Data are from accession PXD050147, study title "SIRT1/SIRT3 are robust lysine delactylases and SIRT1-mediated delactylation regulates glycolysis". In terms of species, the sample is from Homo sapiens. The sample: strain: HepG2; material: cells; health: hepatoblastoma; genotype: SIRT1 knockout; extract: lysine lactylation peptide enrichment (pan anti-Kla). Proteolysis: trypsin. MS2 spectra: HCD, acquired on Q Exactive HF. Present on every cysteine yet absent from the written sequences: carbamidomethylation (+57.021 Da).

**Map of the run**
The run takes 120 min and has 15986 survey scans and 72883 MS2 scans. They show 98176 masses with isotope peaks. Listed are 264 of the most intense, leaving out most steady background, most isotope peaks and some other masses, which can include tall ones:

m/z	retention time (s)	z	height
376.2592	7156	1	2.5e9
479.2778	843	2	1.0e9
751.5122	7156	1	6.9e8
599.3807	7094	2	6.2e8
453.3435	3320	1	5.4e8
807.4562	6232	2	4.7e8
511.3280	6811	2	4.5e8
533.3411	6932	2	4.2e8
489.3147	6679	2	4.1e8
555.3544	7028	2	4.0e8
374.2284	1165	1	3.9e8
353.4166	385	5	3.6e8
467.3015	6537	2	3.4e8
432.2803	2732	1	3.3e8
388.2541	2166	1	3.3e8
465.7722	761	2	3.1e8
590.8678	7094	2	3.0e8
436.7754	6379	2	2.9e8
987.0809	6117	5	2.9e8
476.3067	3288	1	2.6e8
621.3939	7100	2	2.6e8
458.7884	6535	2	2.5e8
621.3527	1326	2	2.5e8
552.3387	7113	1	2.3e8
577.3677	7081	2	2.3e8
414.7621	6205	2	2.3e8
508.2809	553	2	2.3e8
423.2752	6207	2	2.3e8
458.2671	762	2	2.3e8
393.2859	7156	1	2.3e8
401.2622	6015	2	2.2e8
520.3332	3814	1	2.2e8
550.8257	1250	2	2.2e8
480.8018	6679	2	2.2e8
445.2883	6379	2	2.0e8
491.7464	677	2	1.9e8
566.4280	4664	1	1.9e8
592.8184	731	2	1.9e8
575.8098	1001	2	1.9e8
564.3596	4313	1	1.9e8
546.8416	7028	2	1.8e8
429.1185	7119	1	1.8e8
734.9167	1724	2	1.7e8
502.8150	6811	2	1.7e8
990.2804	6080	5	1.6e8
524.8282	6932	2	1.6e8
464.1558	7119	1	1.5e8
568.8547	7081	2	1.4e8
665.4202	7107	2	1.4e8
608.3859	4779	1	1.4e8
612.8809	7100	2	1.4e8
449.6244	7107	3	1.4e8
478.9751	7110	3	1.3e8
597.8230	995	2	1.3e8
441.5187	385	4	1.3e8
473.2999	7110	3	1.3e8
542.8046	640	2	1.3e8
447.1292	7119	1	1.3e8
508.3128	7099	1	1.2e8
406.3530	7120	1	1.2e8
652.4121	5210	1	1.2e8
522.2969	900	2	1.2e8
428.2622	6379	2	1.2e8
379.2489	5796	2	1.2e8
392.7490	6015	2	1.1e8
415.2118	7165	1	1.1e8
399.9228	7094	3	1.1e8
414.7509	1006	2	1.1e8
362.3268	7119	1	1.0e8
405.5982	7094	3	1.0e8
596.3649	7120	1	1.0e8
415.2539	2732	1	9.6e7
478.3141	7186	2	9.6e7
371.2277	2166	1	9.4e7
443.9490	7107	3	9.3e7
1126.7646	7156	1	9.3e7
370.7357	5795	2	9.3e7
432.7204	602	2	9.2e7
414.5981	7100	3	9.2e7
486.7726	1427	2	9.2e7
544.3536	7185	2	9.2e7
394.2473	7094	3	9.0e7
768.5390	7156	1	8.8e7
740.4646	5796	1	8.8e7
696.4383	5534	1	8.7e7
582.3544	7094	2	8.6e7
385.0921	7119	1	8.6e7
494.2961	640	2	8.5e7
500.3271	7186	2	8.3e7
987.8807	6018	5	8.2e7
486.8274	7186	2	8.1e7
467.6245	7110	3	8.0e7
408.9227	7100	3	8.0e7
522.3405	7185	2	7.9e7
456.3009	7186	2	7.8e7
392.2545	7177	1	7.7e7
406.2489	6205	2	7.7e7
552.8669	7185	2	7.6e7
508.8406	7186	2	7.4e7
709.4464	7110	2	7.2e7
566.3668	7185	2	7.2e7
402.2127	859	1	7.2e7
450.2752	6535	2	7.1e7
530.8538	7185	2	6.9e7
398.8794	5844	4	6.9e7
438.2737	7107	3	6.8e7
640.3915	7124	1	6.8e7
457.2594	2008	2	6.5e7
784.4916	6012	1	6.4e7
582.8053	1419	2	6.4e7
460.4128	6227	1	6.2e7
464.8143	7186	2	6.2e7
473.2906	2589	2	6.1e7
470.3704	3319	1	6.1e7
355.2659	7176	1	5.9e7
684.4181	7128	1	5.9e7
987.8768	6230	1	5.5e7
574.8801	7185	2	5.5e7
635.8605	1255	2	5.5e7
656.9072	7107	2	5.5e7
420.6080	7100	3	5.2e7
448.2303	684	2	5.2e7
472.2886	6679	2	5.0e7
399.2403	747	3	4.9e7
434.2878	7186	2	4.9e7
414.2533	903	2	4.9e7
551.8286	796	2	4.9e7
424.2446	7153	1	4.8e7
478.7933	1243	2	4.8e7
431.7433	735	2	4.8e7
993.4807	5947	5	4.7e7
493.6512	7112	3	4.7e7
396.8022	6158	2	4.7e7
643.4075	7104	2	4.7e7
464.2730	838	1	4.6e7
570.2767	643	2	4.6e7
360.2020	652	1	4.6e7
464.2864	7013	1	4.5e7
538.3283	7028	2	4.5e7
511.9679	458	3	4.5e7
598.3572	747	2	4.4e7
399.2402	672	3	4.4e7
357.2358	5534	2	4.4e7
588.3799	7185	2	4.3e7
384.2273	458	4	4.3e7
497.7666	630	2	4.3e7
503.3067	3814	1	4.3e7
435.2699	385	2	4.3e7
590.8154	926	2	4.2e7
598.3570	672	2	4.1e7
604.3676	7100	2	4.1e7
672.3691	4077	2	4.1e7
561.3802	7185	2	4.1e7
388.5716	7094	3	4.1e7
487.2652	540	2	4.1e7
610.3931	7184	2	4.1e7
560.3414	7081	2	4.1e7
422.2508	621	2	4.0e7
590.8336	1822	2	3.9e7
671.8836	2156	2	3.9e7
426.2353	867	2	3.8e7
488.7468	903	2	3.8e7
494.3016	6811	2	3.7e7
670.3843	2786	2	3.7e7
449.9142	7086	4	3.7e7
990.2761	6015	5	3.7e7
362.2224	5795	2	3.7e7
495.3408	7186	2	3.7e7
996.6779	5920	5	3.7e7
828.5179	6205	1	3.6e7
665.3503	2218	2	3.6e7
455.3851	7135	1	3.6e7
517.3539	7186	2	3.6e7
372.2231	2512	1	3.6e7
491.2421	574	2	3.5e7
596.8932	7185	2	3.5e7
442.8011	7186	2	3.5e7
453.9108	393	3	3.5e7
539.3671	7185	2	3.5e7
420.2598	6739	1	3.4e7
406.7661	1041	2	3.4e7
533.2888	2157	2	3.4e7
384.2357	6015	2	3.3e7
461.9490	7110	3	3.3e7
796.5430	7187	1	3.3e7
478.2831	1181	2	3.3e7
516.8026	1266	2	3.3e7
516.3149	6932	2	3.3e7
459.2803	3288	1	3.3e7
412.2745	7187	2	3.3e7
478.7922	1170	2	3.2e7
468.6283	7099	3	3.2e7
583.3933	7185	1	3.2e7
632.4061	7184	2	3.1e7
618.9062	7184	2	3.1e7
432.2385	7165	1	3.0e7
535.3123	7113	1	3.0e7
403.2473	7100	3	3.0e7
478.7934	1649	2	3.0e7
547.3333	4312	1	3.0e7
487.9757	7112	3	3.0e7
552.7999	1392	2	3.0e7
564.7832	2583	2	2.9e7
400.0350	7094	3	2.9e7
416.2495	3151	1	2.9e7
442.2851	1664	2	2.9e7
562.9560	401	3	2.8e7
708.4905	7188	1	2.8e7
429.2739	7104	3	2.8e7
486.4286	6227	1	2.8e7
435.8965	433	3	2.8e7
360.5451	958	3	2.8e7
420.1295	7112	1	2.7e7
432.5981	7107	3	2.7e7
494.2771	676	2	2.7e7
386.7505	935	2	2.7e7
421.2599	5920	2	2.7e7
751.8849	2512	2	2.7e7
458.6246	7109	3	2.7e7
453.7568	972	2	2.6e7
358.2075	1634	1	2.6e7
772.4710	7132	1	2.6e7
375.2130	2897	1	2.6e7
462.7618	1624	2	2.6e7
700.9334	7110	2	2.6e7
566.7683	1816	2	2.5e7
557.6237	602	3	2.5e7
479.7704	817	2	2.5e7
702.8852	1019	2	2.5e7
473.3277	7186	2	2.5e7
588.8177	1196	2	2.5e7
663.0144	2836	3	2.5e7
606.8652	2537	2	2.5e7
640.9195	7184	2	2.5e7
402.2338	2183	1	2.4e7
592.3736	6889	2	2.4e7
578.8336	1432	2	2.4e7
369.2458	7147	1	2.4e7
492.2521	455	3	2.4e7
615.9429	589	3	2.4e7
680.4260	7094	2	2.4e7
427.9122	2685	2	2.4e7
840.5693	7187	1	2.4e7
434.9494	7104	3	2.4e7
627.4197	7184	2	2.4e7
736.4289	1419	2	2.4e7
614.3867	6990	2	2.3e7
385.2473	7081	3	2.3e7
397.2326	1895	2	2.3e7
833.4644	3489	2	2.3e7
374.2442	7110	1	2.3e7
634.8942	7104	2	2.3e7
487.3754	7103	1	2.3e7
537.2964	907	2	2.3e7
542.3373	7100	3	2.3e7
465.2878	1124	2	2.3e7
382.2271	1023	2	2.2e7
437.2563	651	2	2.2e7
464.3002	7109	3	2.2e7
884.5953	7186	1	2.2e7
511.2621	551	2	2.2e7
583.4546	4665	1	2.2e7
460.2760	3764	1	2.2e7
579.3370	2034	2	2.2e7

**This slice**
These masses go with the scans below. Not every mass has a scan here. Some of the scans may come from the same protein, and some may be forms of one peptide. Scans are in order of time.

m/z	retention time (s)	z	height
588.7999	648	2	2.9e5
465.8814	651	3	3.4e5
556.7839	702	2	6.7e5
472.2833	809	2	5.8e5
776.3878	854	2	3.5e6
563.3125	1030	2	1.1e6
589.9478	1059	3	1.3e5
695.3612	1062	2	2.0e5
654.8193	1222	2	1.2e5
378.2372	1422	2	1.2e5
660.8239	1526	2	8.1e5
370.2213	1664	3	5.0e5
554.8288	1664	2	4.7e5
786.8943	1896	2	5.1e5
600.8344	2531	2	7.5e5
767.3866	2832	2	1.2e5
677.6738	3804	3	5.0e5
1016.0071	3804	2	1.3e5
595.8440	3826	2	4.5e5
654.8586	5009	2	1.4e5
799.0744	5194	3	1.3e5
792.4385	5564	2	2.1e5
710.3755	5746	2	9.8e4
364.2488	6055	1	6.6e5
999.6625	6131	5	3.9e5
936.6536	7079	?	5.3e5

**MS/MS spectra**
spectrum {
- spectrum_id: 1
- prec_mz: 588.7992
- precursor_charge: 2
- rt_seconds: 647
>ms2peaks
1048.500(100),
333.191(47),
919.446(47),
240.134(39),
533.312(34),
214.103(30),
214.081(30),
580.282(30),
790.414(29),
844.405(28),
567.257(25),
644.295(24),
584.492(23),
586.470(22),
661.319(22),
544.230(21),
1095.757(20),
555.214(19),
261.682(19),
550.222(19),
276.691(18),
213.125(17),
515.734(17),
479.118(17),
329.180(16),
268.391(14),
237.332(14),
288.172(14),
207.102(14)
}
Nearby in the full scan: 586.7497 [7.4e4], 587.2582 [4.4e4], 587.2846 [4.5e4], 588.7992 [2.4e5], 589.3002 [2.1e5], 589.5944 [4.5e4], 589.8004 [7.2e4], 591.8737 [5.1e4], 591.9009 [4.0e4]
Suggested sequence: KEEEQK[Lactyl]WK (likely, 75%)
Protein: DNA topoisomerase 1 (TOP1, P11387), if the peptide is right
Peak identities: [(240.134, "b2-H2O"), (333.191, "y2"), (533.312, "y3"), (580.282, "precursor-NH3++"), (644.295, "b5"), (790.414, "y5"), (844.405, "b6"), (919.446, "y6"), (1048.500, "y7")]

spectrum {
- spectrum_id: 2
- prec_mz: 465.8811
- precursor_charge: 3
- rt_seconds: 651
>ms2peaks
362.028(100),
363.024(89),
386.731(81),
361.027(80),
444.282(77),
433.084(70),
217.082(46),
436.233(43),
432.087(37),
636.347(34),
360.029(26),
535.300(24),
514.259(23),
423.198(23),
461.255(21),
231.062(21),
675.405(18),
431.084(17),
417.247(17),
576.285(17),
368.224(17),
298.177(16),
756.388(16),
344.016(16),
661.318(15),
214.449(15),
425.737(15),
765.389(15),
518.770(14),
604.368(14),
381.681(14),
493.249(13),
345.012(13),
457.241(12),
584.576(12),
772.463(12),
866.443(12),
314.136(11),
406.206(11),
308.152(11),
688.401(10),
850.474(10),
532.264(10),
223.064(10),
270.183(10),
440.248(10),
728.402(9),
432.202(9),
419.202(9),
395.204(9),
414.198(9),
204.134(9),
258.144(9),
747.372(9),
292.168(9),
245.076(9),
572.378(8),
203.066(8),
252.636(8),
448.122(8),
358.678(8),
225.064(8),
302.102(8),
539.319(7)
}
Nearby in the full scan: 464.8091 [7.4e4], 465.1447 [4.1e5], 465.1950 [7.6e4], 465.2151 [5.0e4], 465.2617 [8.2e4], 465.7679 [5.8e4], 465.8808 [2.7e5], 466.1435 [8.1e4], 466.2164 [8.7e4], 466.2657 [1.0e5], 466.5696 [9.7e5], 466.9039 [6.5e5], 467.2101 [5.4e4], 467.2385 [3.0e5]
Suggested sequence: DEDDADYKPK[Lactyl]K (possible, 60%); or DEDDADYKPKK[Lactyl] (unlikely, 10%)
Protein: DNA topoisomerase 1 (TOP1, P11387), if the peptide is right
Peak identities (best match): [(217.082, "a2"), (245.076, "b2"), (368.224, "y5++"), (425.737, "y6++"), (444.282, "y3"), (461.255, "y7++"), (518.770, "y8++"), (572.378, "y4"), (576.285, "y9++"), (850.474, "y6")]

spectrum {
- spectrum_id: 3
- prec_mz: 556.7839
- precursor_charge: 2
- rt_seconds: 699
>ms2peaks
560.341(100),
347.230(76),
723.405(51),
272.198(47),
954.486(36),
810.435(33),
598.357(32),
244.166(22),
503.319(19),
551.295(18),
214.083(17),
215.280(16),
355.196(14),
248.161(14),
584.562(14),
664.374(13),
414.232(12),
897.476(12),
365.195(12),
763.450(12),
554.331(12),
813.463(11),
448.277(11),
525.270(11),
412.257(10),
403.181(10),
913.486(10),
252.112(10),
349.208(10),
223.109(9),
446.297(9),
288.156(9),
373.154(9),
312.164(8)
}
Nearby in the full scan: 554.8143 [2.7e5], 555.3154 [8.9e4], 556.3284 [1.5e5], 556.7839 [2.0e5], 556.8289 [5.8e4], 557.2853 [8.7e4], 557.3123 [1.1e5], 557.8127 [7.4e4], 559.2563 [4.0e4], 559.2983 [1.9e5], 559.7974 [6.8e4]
Suggested sequence: ASGSSYGGVK[Lactyl]K (likely, 70%); or ASGSSYGGVKK[Lactyl] (unlikely, 20%)
Protein: Fidgetin-like protein 1 (FIGNL1, Q6PIW4)
Peak identities (best match): [(347.230, "y2"), (414.232, "int(GGVK[Lactyl])"), (446.297, "y3"), (503.319, "y4"), (560.341, "y5"), (723.405, "y6"), (810.435, "y7"), (897.476, "y8"), (954.486, "y9")]

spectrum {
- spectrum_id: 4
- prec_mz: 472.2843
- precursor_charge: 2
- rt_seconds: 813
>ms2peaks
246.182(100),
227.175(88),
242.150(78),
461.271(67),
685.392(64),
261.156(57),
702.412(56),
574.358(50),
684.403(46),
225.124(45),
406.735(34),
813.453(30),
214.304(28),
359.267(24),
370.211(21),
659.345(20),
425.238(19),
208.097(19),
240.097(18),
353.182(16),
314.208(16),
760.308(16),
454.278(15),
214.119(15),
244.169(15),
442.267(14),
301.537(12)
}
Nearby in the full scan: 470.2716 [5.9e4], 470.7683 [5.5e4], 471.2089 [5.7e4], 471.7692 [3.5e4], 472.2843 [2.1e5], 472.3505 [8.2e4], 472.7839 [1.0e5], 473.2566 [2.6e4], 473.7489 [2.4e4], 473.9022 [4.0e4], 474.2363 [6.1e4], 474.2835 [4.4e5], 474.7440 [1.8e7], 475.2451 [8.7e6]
Suggested sequence: LQQLK[Lactyl]NK (probable, 90%)
Protein: Histone deacetylase 4 (HDAC4, P56524)
Peak identities: [(225.124, "b2-NH3"), (242.150, "b2"), (261.156, "y2"), (314.208, "int(LK[Lactyl])"), (353.182, "b3-NH3"), (370.211, "b3"), (442.267, "int(QLK[Lactyl])"), (461.271, "y3"), (574.358, "y4"), (685.392, "y5-NH3"), (702.412, "y5"), (813.453, "y6-NH3")]

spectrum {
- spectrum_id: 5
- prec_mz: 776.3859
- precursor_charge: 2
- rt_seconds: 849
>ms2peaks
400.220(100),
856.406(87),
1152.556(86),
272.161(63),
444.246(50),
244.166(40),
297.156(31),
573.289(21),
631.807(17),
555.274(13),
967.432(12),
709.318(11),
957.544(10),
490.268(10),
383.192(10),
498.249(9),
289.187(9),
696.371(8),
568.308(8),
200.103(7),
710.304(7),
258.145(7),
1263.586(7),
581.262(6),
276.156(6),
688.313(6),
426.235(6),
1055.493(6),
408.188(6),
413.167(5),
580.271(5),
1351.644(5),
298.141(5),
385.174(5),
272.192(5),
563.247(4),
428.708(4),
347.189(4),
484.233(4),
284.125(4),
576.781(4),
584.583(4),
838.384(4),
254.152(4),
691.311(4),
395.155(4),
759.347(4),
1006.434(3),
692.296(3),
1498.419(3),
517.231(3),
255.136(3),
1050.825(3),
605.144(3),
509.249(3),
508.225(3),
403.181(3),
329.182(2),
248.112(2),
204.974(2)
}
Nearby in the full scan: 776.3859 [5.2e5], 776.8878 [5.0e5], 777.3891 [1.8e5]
Suggested sequence: K[Lactyl]AQPAQPADEPAEK (likely, 75%)
Protein: Proteasome subunit alpha type-1 (PSMA1, P25786), if the peptide is right
Peak identities: [(200.103, "int(AQ)"), (244.166, "a2"), (254.152, "b2-H2O"), (255.136, "b2-NH3"), (258.145, "y2-H2O"), (272.161, "b2"), (276.156, "y2"), (284.125, "int(PAD)"), (297.156, "int(AQP)"), (298.141, "int(EPA)"), (329.182, "y3-H2O"), (347.189, "y3"), (383.192, "b3-NH3"), (400.220, "b3"), (413.167, "int(PADE)"), (426.235, "y4-H2O"), (428.708, "y8++"), (444.246, "y4"), (555.274, "y5-H2O"), (568.308, "b5"), (573.289, "y5"), (576.781, "y11++"), (580.271, "int(PAQPAD)"), (631.807, "y12-H2O++"), (688.313, "y6"), (696.371, "b6"), (759.347, "y7"), (838.384, "y8-H2O"), (856.406, "y8"), (967.432, "y9-NH3"), (1055.493, "y10"), (1152.556, "y11"), (1263.586, "y12-NH3"), (1351.644, "y13")]

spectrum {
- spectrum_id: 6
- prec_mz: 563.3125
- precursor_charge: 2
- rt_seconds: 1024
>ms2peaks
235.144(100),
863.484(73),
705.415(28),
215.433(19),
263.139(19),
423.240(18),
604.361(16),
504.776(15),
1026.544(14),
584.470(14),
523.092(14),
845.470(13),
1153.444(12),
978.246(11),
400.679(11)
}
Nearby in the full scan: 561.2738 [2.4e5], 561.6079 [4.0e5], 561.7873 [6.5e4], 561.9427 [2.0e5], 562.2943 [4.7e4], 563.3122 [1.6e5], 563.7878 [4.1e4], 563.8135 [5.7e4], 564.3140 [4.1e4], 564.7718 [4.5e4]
Suggested sequence: VYGTTGTK[Lactyl]VK (unlikely, 35%)
Protein: Pre-mRNA 3'-end-processing factor FIP1 (FIP1L1, Q6UN15), if the peptide is right
Peak identities: [(235.144, "a2"), (263.139, "b2"), (423.240, "y8-H2O++"), (504.776, "y9-H2O++"), (604.361, "y5"), (705.415, "y6"), (845.470, "y8-H2O"), (863.484, "y8"), (1026.544, "y9")]

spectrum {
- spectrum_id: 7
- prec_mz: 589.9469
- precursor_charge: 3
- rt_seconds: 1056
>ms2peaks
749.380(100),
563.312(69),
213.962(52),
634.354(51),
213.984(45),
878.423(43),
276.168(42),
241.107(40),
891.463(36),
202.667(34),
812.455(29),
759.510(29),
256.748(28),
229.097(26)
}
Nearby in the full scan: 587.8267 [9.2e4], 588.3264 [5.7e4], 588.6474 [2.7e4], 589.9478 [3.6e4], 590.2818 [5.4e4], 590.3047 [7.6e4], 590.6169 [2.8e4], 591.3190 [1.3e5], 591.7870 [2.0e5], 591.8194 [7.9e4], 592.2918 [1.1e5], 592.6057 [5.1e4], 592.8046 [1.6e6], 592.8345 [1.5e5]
Suggested sequence: SEDKESLTEDASK[Lactyl]TR (possible, 40%)
Protein: Fanconi anemia group D2 protein (FANCD2, Q9BXW9), if the peptide is right
Peak identities: [(276.168, "y2"), (563.312, "y4"), (634.354, "y5"), (749.380, "y6"), (878.423, "y7")]

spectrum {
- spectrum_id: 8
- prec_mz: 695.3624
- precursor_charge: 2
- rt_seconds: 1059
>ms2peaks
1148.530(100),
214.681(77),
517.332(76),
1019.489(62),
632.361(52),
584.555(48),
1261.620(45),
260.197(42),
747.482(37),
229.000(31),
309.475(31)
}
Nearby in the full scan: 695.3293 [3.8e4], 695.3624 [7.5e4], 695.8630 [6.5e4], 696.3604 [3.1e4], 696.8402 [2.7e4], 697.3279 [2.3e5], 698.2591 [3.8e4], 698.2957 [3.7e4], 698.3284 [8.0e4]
Suggested sequence: KLEEEEDGK[Lactyl]LK (likely, 70%)
Protein: DNA topoisomerase 1 (TOP1, P11387), if the peptide is right
Peak identities: [(260.197, "y2"), (517.332, "y4"), (632.361, "y5"), (1019.489, "y8"), (1148.530, "y9"), (1261.620, "y10")]

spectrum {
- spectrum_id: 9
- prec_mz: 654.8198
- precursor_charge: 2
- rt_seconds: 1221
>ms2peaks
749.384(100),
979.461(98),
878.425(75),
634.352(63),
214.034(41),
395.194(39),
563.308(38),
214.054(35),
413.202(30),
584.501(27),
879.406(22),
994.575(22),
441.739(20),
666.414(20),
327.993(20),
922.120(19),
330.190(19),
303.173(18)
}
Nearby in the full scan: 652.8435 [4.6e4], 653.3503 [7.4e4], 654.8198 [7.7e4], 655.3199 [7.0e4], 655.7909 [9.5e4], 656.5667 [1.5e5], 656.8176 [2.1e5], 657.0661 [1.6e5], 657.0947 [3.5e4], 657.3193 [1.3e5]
Suggested sequence: ESLTEDASK[Lactyl]TR (probable, 90%)
Protein: Fanconi anemia group D2 protein (FANCD2, Q9BXW9)
Peak identities: [(413.202, "b4-H2O"), (563.308, "y4"), (634.352, "y5"), (749.384, "y6"), (878.425, "y7"), (979.461, "y8")]

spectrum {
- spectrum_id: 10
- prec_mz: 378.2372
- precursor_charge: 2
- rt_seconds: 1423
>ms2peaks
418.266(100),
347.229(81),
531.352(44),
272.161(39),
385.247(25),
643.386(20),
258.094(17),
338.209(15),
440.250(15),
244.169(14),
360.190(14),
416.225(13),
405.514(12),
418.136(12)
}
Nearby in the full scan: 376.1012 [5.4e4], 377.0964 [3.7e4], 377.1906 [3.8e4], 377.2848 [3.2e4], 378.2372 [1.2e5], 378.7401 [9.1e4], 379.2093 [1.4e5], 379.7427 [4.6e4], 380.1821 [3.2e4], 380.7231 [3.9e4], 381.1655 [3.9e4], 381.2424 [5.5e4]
Suggested sequence: [Gln->pyro-Glu]-QILATVK (possible, 45%); or [Gln->pyro-Glu]-QIIATVK (possible, 45%)
Protein: Mitofusin-1 (MFN1, Q8IWA4) (or a close relative)
Peak identities (best match): [(272.161, "int(ATV)"), (338.209, "b3"), (347.229, "y3"), (385.247, "int(LATV)"), (418.266, "y4"), (531.352, "y5")]

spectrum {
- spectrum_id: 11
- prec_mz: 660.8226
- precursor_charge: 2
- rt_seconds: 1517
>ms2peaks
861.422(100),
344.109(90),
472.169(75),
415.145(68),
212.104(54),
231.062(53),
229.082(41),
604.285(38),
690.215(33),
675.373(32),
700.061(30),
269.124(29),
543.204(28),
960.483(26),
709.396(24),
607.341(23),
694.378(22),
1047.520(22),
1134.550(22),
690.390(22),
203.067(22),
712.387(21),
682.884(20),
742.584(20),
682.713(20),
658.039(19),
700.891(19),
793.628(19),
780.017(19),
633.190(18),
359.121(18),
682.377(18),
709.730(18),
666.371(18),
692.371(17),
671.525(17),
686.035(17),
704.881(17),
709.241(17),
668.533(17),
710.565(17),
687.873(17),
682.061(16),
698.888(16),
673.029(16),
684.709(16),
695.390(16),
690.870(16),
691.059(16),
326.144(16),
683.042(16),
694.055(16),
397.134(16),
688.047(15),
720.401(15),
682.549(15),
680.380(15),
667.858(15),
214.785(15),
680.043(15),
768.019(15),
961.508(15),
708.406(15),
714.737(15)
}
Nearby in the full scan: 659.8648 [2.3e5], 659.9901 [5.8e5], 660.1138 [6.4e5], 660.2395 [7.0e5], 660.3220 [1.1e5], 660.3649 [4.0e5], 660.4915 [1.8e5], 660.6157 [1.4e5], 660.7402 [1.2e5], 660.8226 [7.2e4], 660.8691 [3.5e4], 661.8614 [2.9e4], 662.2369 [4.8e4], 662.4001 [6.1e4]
Suggested sequence: ANSSVGK[Lactyl]WQDR selected as M+1 (possible, 40%)
Protein: Pre-mRNA 3'-end-processing factor FIP1 (FIP1L1, Q6UN15), if the peptide is right
Peak identities: [(604.285, "y4"), (861.422, "y6"), (960.483, "y7"), (1047.520, "y8"), (1134.550, "y9")]

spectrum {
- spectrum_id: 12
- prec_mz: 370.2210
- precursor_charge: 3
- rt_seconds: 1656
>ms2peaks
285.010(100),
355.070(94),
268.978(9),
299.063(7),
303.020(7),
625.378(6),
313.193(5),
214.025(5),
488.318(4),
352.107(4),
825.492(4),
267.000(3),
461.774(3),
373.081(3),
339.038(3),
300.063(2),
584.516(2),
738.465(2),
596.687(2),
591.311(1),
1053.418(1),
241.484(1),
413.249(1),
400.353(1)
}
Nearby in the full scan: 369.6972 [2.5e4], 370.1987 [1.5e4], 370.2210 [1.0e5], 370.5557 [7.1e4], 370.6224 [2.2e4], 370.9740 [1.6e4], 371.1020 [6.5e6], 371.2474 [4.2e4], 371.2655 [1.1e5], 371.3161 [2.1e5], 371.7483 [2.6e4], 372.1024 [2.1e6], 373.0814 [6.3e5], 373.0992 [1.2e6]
Suggested sequence: VSPSIHK[Lactyl]LR (possible, 40%)
Protein: Histone deacetylase 4 (HDAC4, P56524), if the peptide is right
Peak identities: [(313.193, "y4++"), (413.249, "y6++"), (461.774, "y7++"), (488.318, "y3"), (625.378, "y4"), (738.465, "y5"), (825.492, "y6")]

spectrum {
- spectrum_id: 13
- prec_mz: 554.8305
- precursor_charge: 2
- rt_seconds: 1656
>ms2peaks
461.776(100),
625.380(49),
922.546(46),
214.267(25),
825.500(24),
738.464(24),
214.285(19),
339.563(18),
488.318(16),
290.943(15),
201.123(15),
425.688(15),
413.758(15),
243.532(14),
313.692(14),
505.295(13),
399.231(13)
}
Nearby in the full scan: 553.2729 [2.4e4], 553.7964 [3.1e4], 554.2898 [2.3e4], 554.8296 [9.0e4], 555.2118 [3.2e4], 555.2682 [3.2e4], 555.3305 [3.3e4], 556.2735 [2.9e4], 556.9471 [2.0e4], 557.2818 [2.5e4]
Suggested sequence: VSPSIHK[Lactyl]LR (probable, 90%)
Protein: Histone deacetylase 4 (HDAC4, P56524)
Peak identities: [(201.123, "int(SI)"), (461.776, "y7++"), (488.318, "y3"), (505.295, "y8++"), (625.380, "y4"), (738.464, "y5"), (825.500, "y6"), (922.546, "y7")]

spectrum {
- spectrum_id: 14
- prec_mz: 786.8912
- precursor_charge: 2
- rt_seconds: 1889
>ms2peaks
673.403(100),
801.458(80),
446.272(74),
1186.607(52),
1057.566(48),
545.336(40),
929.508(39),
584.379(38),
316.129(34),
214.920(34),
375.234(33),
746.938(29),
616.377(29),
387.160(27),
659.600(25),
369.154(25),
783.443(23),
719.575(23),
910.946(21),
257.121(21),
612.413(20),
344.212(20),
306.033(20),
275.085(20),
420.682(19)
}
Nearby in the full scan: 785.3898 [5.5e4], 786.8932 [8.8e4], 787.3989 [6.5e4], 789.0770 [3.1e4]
Suggested sequence: EAWEQQQGAVAK[Lactyl]R (probable, 90%)
Protein: Nucleolar protein 9 (NOP9, Q86U38)
Peak identities: [(257.121, "int(QQ)"), (316.129, "int(WE)"), (369.154, "b3-H2O"), (375.234, "y2"), (387.160, "b3"), (446.272, "y3"), (545.336, "y4"), (616.377, "y5"), (673.403, "y6"), (801.458, "y7"), (929.508, "y8"), (1057.566, "y9"), (1186.607, "y10")]

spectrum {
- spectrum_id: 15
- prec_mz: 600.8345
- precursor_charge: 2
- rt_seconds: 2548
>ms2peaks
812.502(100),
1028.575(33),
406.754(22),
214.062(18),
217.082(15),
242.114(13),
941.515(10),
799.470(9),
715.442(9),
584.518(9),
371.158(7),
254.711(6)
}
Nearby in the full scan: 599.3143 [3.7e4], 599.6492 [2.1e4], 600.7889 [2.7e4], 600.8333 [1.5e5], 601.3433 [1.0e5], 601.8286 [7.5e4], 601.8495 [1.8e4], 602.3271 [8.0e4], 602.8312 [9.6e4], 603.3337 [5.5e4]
Suggested sequence: TASEPNLK[Lactyl]LR (unlikely, 35%)
Protein: Histone deacetylase 4 (HDAC4, P56524), if the peptide is right
Peak identities: [(217.082, "int(SE)"), (242.114, "b3-H2O"), (371.158, "b4-H2O"), (406.754, "y6++"), (715.442, "y5"), (812.502, "y6"), (1028.575, "y8")]

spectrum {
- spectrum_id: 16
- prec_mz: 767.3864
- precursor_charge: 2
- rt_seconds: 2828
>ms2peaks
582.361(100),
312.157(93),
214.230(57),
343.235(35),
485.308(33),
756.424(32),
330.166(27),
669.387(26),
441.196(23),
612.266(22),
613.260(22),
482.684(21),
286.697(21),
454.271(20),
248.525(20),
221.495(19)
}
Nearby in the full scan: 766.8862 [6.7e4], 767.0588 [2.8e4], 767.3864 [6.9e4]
Suggested sequence: EK[Lactyl]ENGFSSPPQIK selected as M+1 (possible, 40%)
Protein: DNA topoisomerase 1 (TOP1, P11387), if the peptide is right
Peak identities: [(312.157, "b2-H2O"), (330.166, "b2"), (441.196, "b3-H2O"), (485.308, "y4"), (582.361, "y5"), (612.266, "b5-H2O"), (669.387, "y6"), (756.424, "y7")]

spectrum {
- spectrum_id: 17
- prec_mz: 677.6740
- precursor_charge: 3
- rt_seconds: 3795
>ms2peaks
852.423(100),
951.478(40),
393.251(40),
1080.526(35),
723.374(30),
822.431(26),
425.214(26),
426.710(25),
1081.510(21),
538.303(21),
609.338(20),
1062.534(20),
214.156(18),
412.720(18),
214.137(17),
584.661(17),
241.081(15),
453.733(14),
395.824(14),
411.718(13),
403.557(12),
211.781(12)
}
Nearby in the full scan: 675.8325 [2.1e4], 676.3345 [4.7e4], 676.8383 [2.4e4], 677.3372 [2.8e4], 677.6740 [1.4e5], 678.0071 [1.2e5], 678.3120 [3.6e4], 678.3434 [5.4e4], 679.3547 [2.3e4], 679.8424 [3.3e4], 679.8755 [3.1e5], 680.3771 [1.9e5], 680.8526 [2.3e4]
Suggested sequence: K[Lactyl]SHIANEVEENDSIFVK (probable, 90%)
Protein: Fanconi anemia group D2 protein (FANCD2, Q9BXW9)
Peak identities: [(393.251, "y3"), (411.718, "y7++"), (425.214, "b3"), (426.710, "b7++"), (538.303, "b4"), (609.338, "b5"), (723.374, "b6"), (822.431, "y7"), (852.423, "b7"), (951.478, "b8"), (1062.534, "b9-H2O"), (1080.526, "b9")]

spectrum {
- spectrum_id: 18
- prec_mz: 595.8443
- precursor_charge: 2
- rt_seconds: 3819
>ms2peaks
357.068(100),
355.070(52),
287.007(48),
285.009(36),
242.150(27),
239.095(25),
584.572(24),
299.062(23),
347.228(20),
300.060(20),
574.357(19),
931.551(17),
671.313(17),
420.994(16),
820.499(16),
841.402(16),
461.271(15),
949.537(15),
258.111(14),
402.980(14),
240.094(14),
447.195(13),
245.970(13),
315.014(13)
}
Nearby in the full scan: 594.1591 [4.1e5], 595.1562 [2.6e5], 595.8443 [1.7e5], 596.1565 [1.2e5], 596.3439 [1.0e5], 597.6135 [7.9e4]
Suggested sequence: LQEFVLNK[Lactyl]K (probable, 85%)
Protein: Histone deacetylase 4 (HDAC4, P56524)
Peak identities: [(242.150, "b2"), (347.228, "y2"), (461.271, "y3"), (574.357, "y4"), (820.499, "y6"), (949.537, "y7")]

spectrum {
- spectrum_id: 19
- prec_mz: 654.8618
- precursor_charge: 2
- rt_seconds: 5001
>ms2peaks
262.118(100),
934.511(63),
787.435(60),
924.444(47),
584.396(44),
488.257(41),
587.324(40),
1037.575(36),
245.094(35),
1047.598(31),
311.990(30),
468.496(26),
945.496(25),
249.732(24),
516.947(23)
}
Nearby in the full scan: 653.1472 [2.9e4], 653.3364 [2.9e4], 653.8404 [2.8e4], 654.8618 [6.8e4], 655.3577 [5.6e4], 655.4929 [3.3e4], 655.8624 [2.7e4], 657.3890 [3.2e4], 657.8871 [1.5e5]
Suggested sequence: FNLFK[Lactyl]VQQGR (likely, 75%)
Protein: Pre-mRNA 3'-end-processing factor FIP1 (FIP1L1, Q6UN15), if the peptide is right
Peak identities: [(245.094, "b2-NH3"), (262.118, "b2"), (488.257, "y4"), (587.324, "y5"), (787.435, "y6"), (934.511, "y7"), (1047.598, "y8")]

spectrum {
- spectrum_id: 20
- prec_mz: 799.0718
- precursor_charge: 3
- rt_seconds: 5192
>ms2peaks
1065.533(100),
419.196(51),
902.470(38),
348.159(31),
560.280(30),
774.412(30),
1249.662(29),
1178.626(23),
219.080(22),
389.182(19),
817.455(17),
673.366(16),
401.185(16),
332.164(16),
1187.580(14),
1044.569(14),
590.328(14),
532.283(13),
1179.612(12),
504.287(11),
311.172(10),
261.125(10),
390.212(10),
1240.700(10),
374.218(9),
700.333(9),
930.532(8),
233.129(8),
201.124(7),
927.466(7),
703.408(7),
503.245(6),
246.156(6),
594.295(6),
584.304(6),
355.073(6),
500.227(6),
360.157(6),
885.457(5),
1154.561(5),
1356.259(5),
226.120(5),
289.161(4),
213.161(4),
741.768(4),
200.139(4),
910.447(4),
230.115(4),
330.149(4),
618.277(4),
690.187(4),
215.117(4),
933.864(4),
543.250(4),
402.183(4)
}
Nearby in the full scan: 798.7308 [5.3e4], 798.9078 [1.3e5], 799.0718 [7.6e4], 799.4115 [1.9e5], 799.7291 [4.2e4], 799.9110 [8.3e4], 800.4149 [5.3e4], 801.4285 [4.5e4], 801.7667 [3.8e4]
Suggested sequence: TGAPQYGSYGTAPVNLNIK[Lactyl]TGGR selected as M+1 (unlikely, 30%); or TGAPQ[Deamidated]YGSYGTAPVNLNIK[Lactyl]TGGR (unlikely, 10%)
Protein: Pre-mRNA 3'-end-processing factor FIP1 (FIP1L1, Q6UN15), if the peptide is right
Peak identities (best match): [(215.117, "y2-NH3"), (230.115, "b3"), (289.161, "y3"), (390.212, "y4"), (590.328, "y5"), (618.277, "b6"), (703.408, "y6"), (817.455, "y7"), (930.532, "y8"), (1044.569, "y9"), (1240.700, "y11")]

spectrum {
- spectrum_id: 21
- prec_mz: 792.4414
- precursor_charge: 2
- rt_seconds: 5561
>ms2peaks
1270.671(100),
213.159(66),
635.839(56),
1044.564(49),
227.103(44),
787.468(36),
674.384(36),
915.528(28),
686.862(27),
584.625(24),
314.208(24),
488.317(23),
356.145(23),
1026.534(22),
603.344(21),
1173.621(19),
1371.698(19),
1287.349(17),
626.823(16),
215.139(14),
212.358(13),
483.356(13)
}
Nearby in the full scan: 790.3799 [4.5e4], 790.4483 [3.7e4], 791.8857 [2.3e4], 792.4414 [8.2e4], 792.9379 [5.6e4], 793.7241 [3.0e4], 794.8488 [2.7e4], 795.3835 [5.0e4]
Suggested sequence: VLTPEEQLADK[Lactyl]LR (probable, 90%)
Protein: Eukaryotic translation initiation factor 3 subunit J (EIF3J, O75822)
Peak identities: [(213.159, "b2"), (215.139, "int(LT)"), (227.103, "int(PE)"), (314.208, "b3"), (356.145, "int(PEE)"), (488.317, "y3"), (603.344, "y4"), (626.823, "y10-H2O++"), (635.839, "y10++"), (674.384, "y5"), (787.468, "y6"), (915.528, "y7"), (1044.564, "y8"), (1173.621, "y9"), (1270.671, "y10"), (1371.698, "y11")]

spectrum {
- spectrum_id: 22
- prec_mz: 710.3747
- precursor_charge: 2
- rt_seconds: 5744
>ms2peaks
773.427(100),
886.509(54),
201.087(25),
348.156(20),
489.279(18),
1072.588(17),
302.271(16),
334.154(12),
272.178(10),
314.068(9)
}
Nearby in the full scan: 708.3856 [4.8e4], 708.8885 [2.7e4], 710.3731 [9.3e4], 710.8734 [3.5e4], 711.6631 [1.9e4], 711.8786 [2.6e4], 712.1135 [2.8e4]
Suggested sequence: EAFWLGNLK[Lactyl]NR (probable, 90%)
Protein: Fanconi anemia group D2 protein (FANCD2, Q9BXW9)
Peak identities: [(201.087, "b2"), (334.154, "int(FW)"), (348.156, "b3"), (489.279, "y3"), (773.427, "y6"), (886.509, "y7"), (1072.588, "y8")]

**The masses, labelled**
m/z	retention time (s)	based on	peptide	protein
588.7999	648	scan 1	KEEEQK[Lactyl]WK (uncertain)	TOP1, if the peptide is right
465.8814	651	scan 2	DEDDADYKPK[Lactyl]K (uncertain)	TOP1, if the peptide is right
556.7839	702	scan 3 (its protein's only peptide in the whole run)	ASGSSYGGVK[Lactyl]K (site uncertain)	FIGNL1 (rests on one peptide)
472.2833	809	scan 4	LQQLK[Lactyl]NK	HDAC4
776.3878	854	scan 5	K[Lactyl]AQPAQPADEPAEK (uncertain)	PSMA1, if the peptide is right
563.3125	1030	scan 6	VYGTTGTK[Lactyl]VK (only a guess)	FIP1L1, if the peptide is right
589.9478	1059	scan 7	SEDKESLTEDASK[Lactyl]TR (only a guess)	FANCD2, if the peptide is right
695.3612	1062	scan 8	KLEEEEDGK[Lactyl]LK (uncertain)	TOP1, if the peptide is right
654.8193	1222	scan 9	ESLTEDASK[Lactyl]TR	FANCD2
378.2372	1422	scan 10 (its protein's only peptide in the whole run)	[Gln->pyro-Glu]-QILATVK (I or L uncertain)	MFN1 (or a close relative) (rests on one peptide)
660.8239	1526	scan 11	ANSSVGK[Lactyl]WQDR selected as M+1 (only a guess)	FIP1L1, if the peptide is right
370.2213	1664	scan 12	VSPSIHK[Lactyl]LR (only a guess)	HDAC4, if the peptide is right
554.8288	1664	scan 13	VSPSIHK[Lactyl]LR	HDAC4
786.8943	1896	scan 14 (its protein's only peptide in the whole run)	EAWEQQQGAVAK[Lactyl]R	NOP9 (rests on one peptide)
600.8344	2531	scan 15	TASEPNLK[Lactyl]LR (only a guess)	HDAC4, if the peptide is right
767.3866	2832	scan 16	EK[Lactyl]ENGFSSPPQIK selected as M+1 (only a guess)	TOP1, if the peptide is right
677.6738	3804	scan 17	K[Lactyl]SHIANEVEENDSIFVK	FANCD2
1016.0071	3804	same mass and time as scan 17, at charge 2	K[Lactyl]SHIANEVEENDSIFVK	FANCD2
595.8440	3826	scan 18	LQEFVLNK[Lactyl]K	HDAC4
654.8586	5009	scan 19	FNLFK[Lactyl]VQQGR (uncertain)	FIP1L1, if the peptide is right
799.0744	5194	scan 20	TGAPQYGSYGTAPVNLNIK[Lactyl]TGGR selected as M+1 (only a guess)	FIP1L1, if the peptide is right
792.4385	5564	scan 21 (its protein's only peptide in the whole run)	VLTPEEQLADK[Lactyl]LR	EIF3J (rests on one peptide)
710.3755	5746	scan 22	EAFWLGNLK[Lactyl]NR	FANCD2
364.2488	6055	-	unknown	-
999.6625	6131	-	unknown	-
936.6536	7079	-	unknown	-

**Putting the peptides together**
- Scans 4, 13 and 18: 3 peptides of Histone deacetylase 4 (HDAC4, P56524). These scans cover residues 152-158, 175-183 and 449-457 of its 1084 residues. Scans 12 and 15 may belong here too.
- Scans 9, 17 and 22: 3 peptides of Fanconi anemia group D2 protein (FANCD2, Q9BXW9). These scans cover residues 14-24, 34-50 and 1382-1392 of its 1451 residues. Scan 7 may belong here too.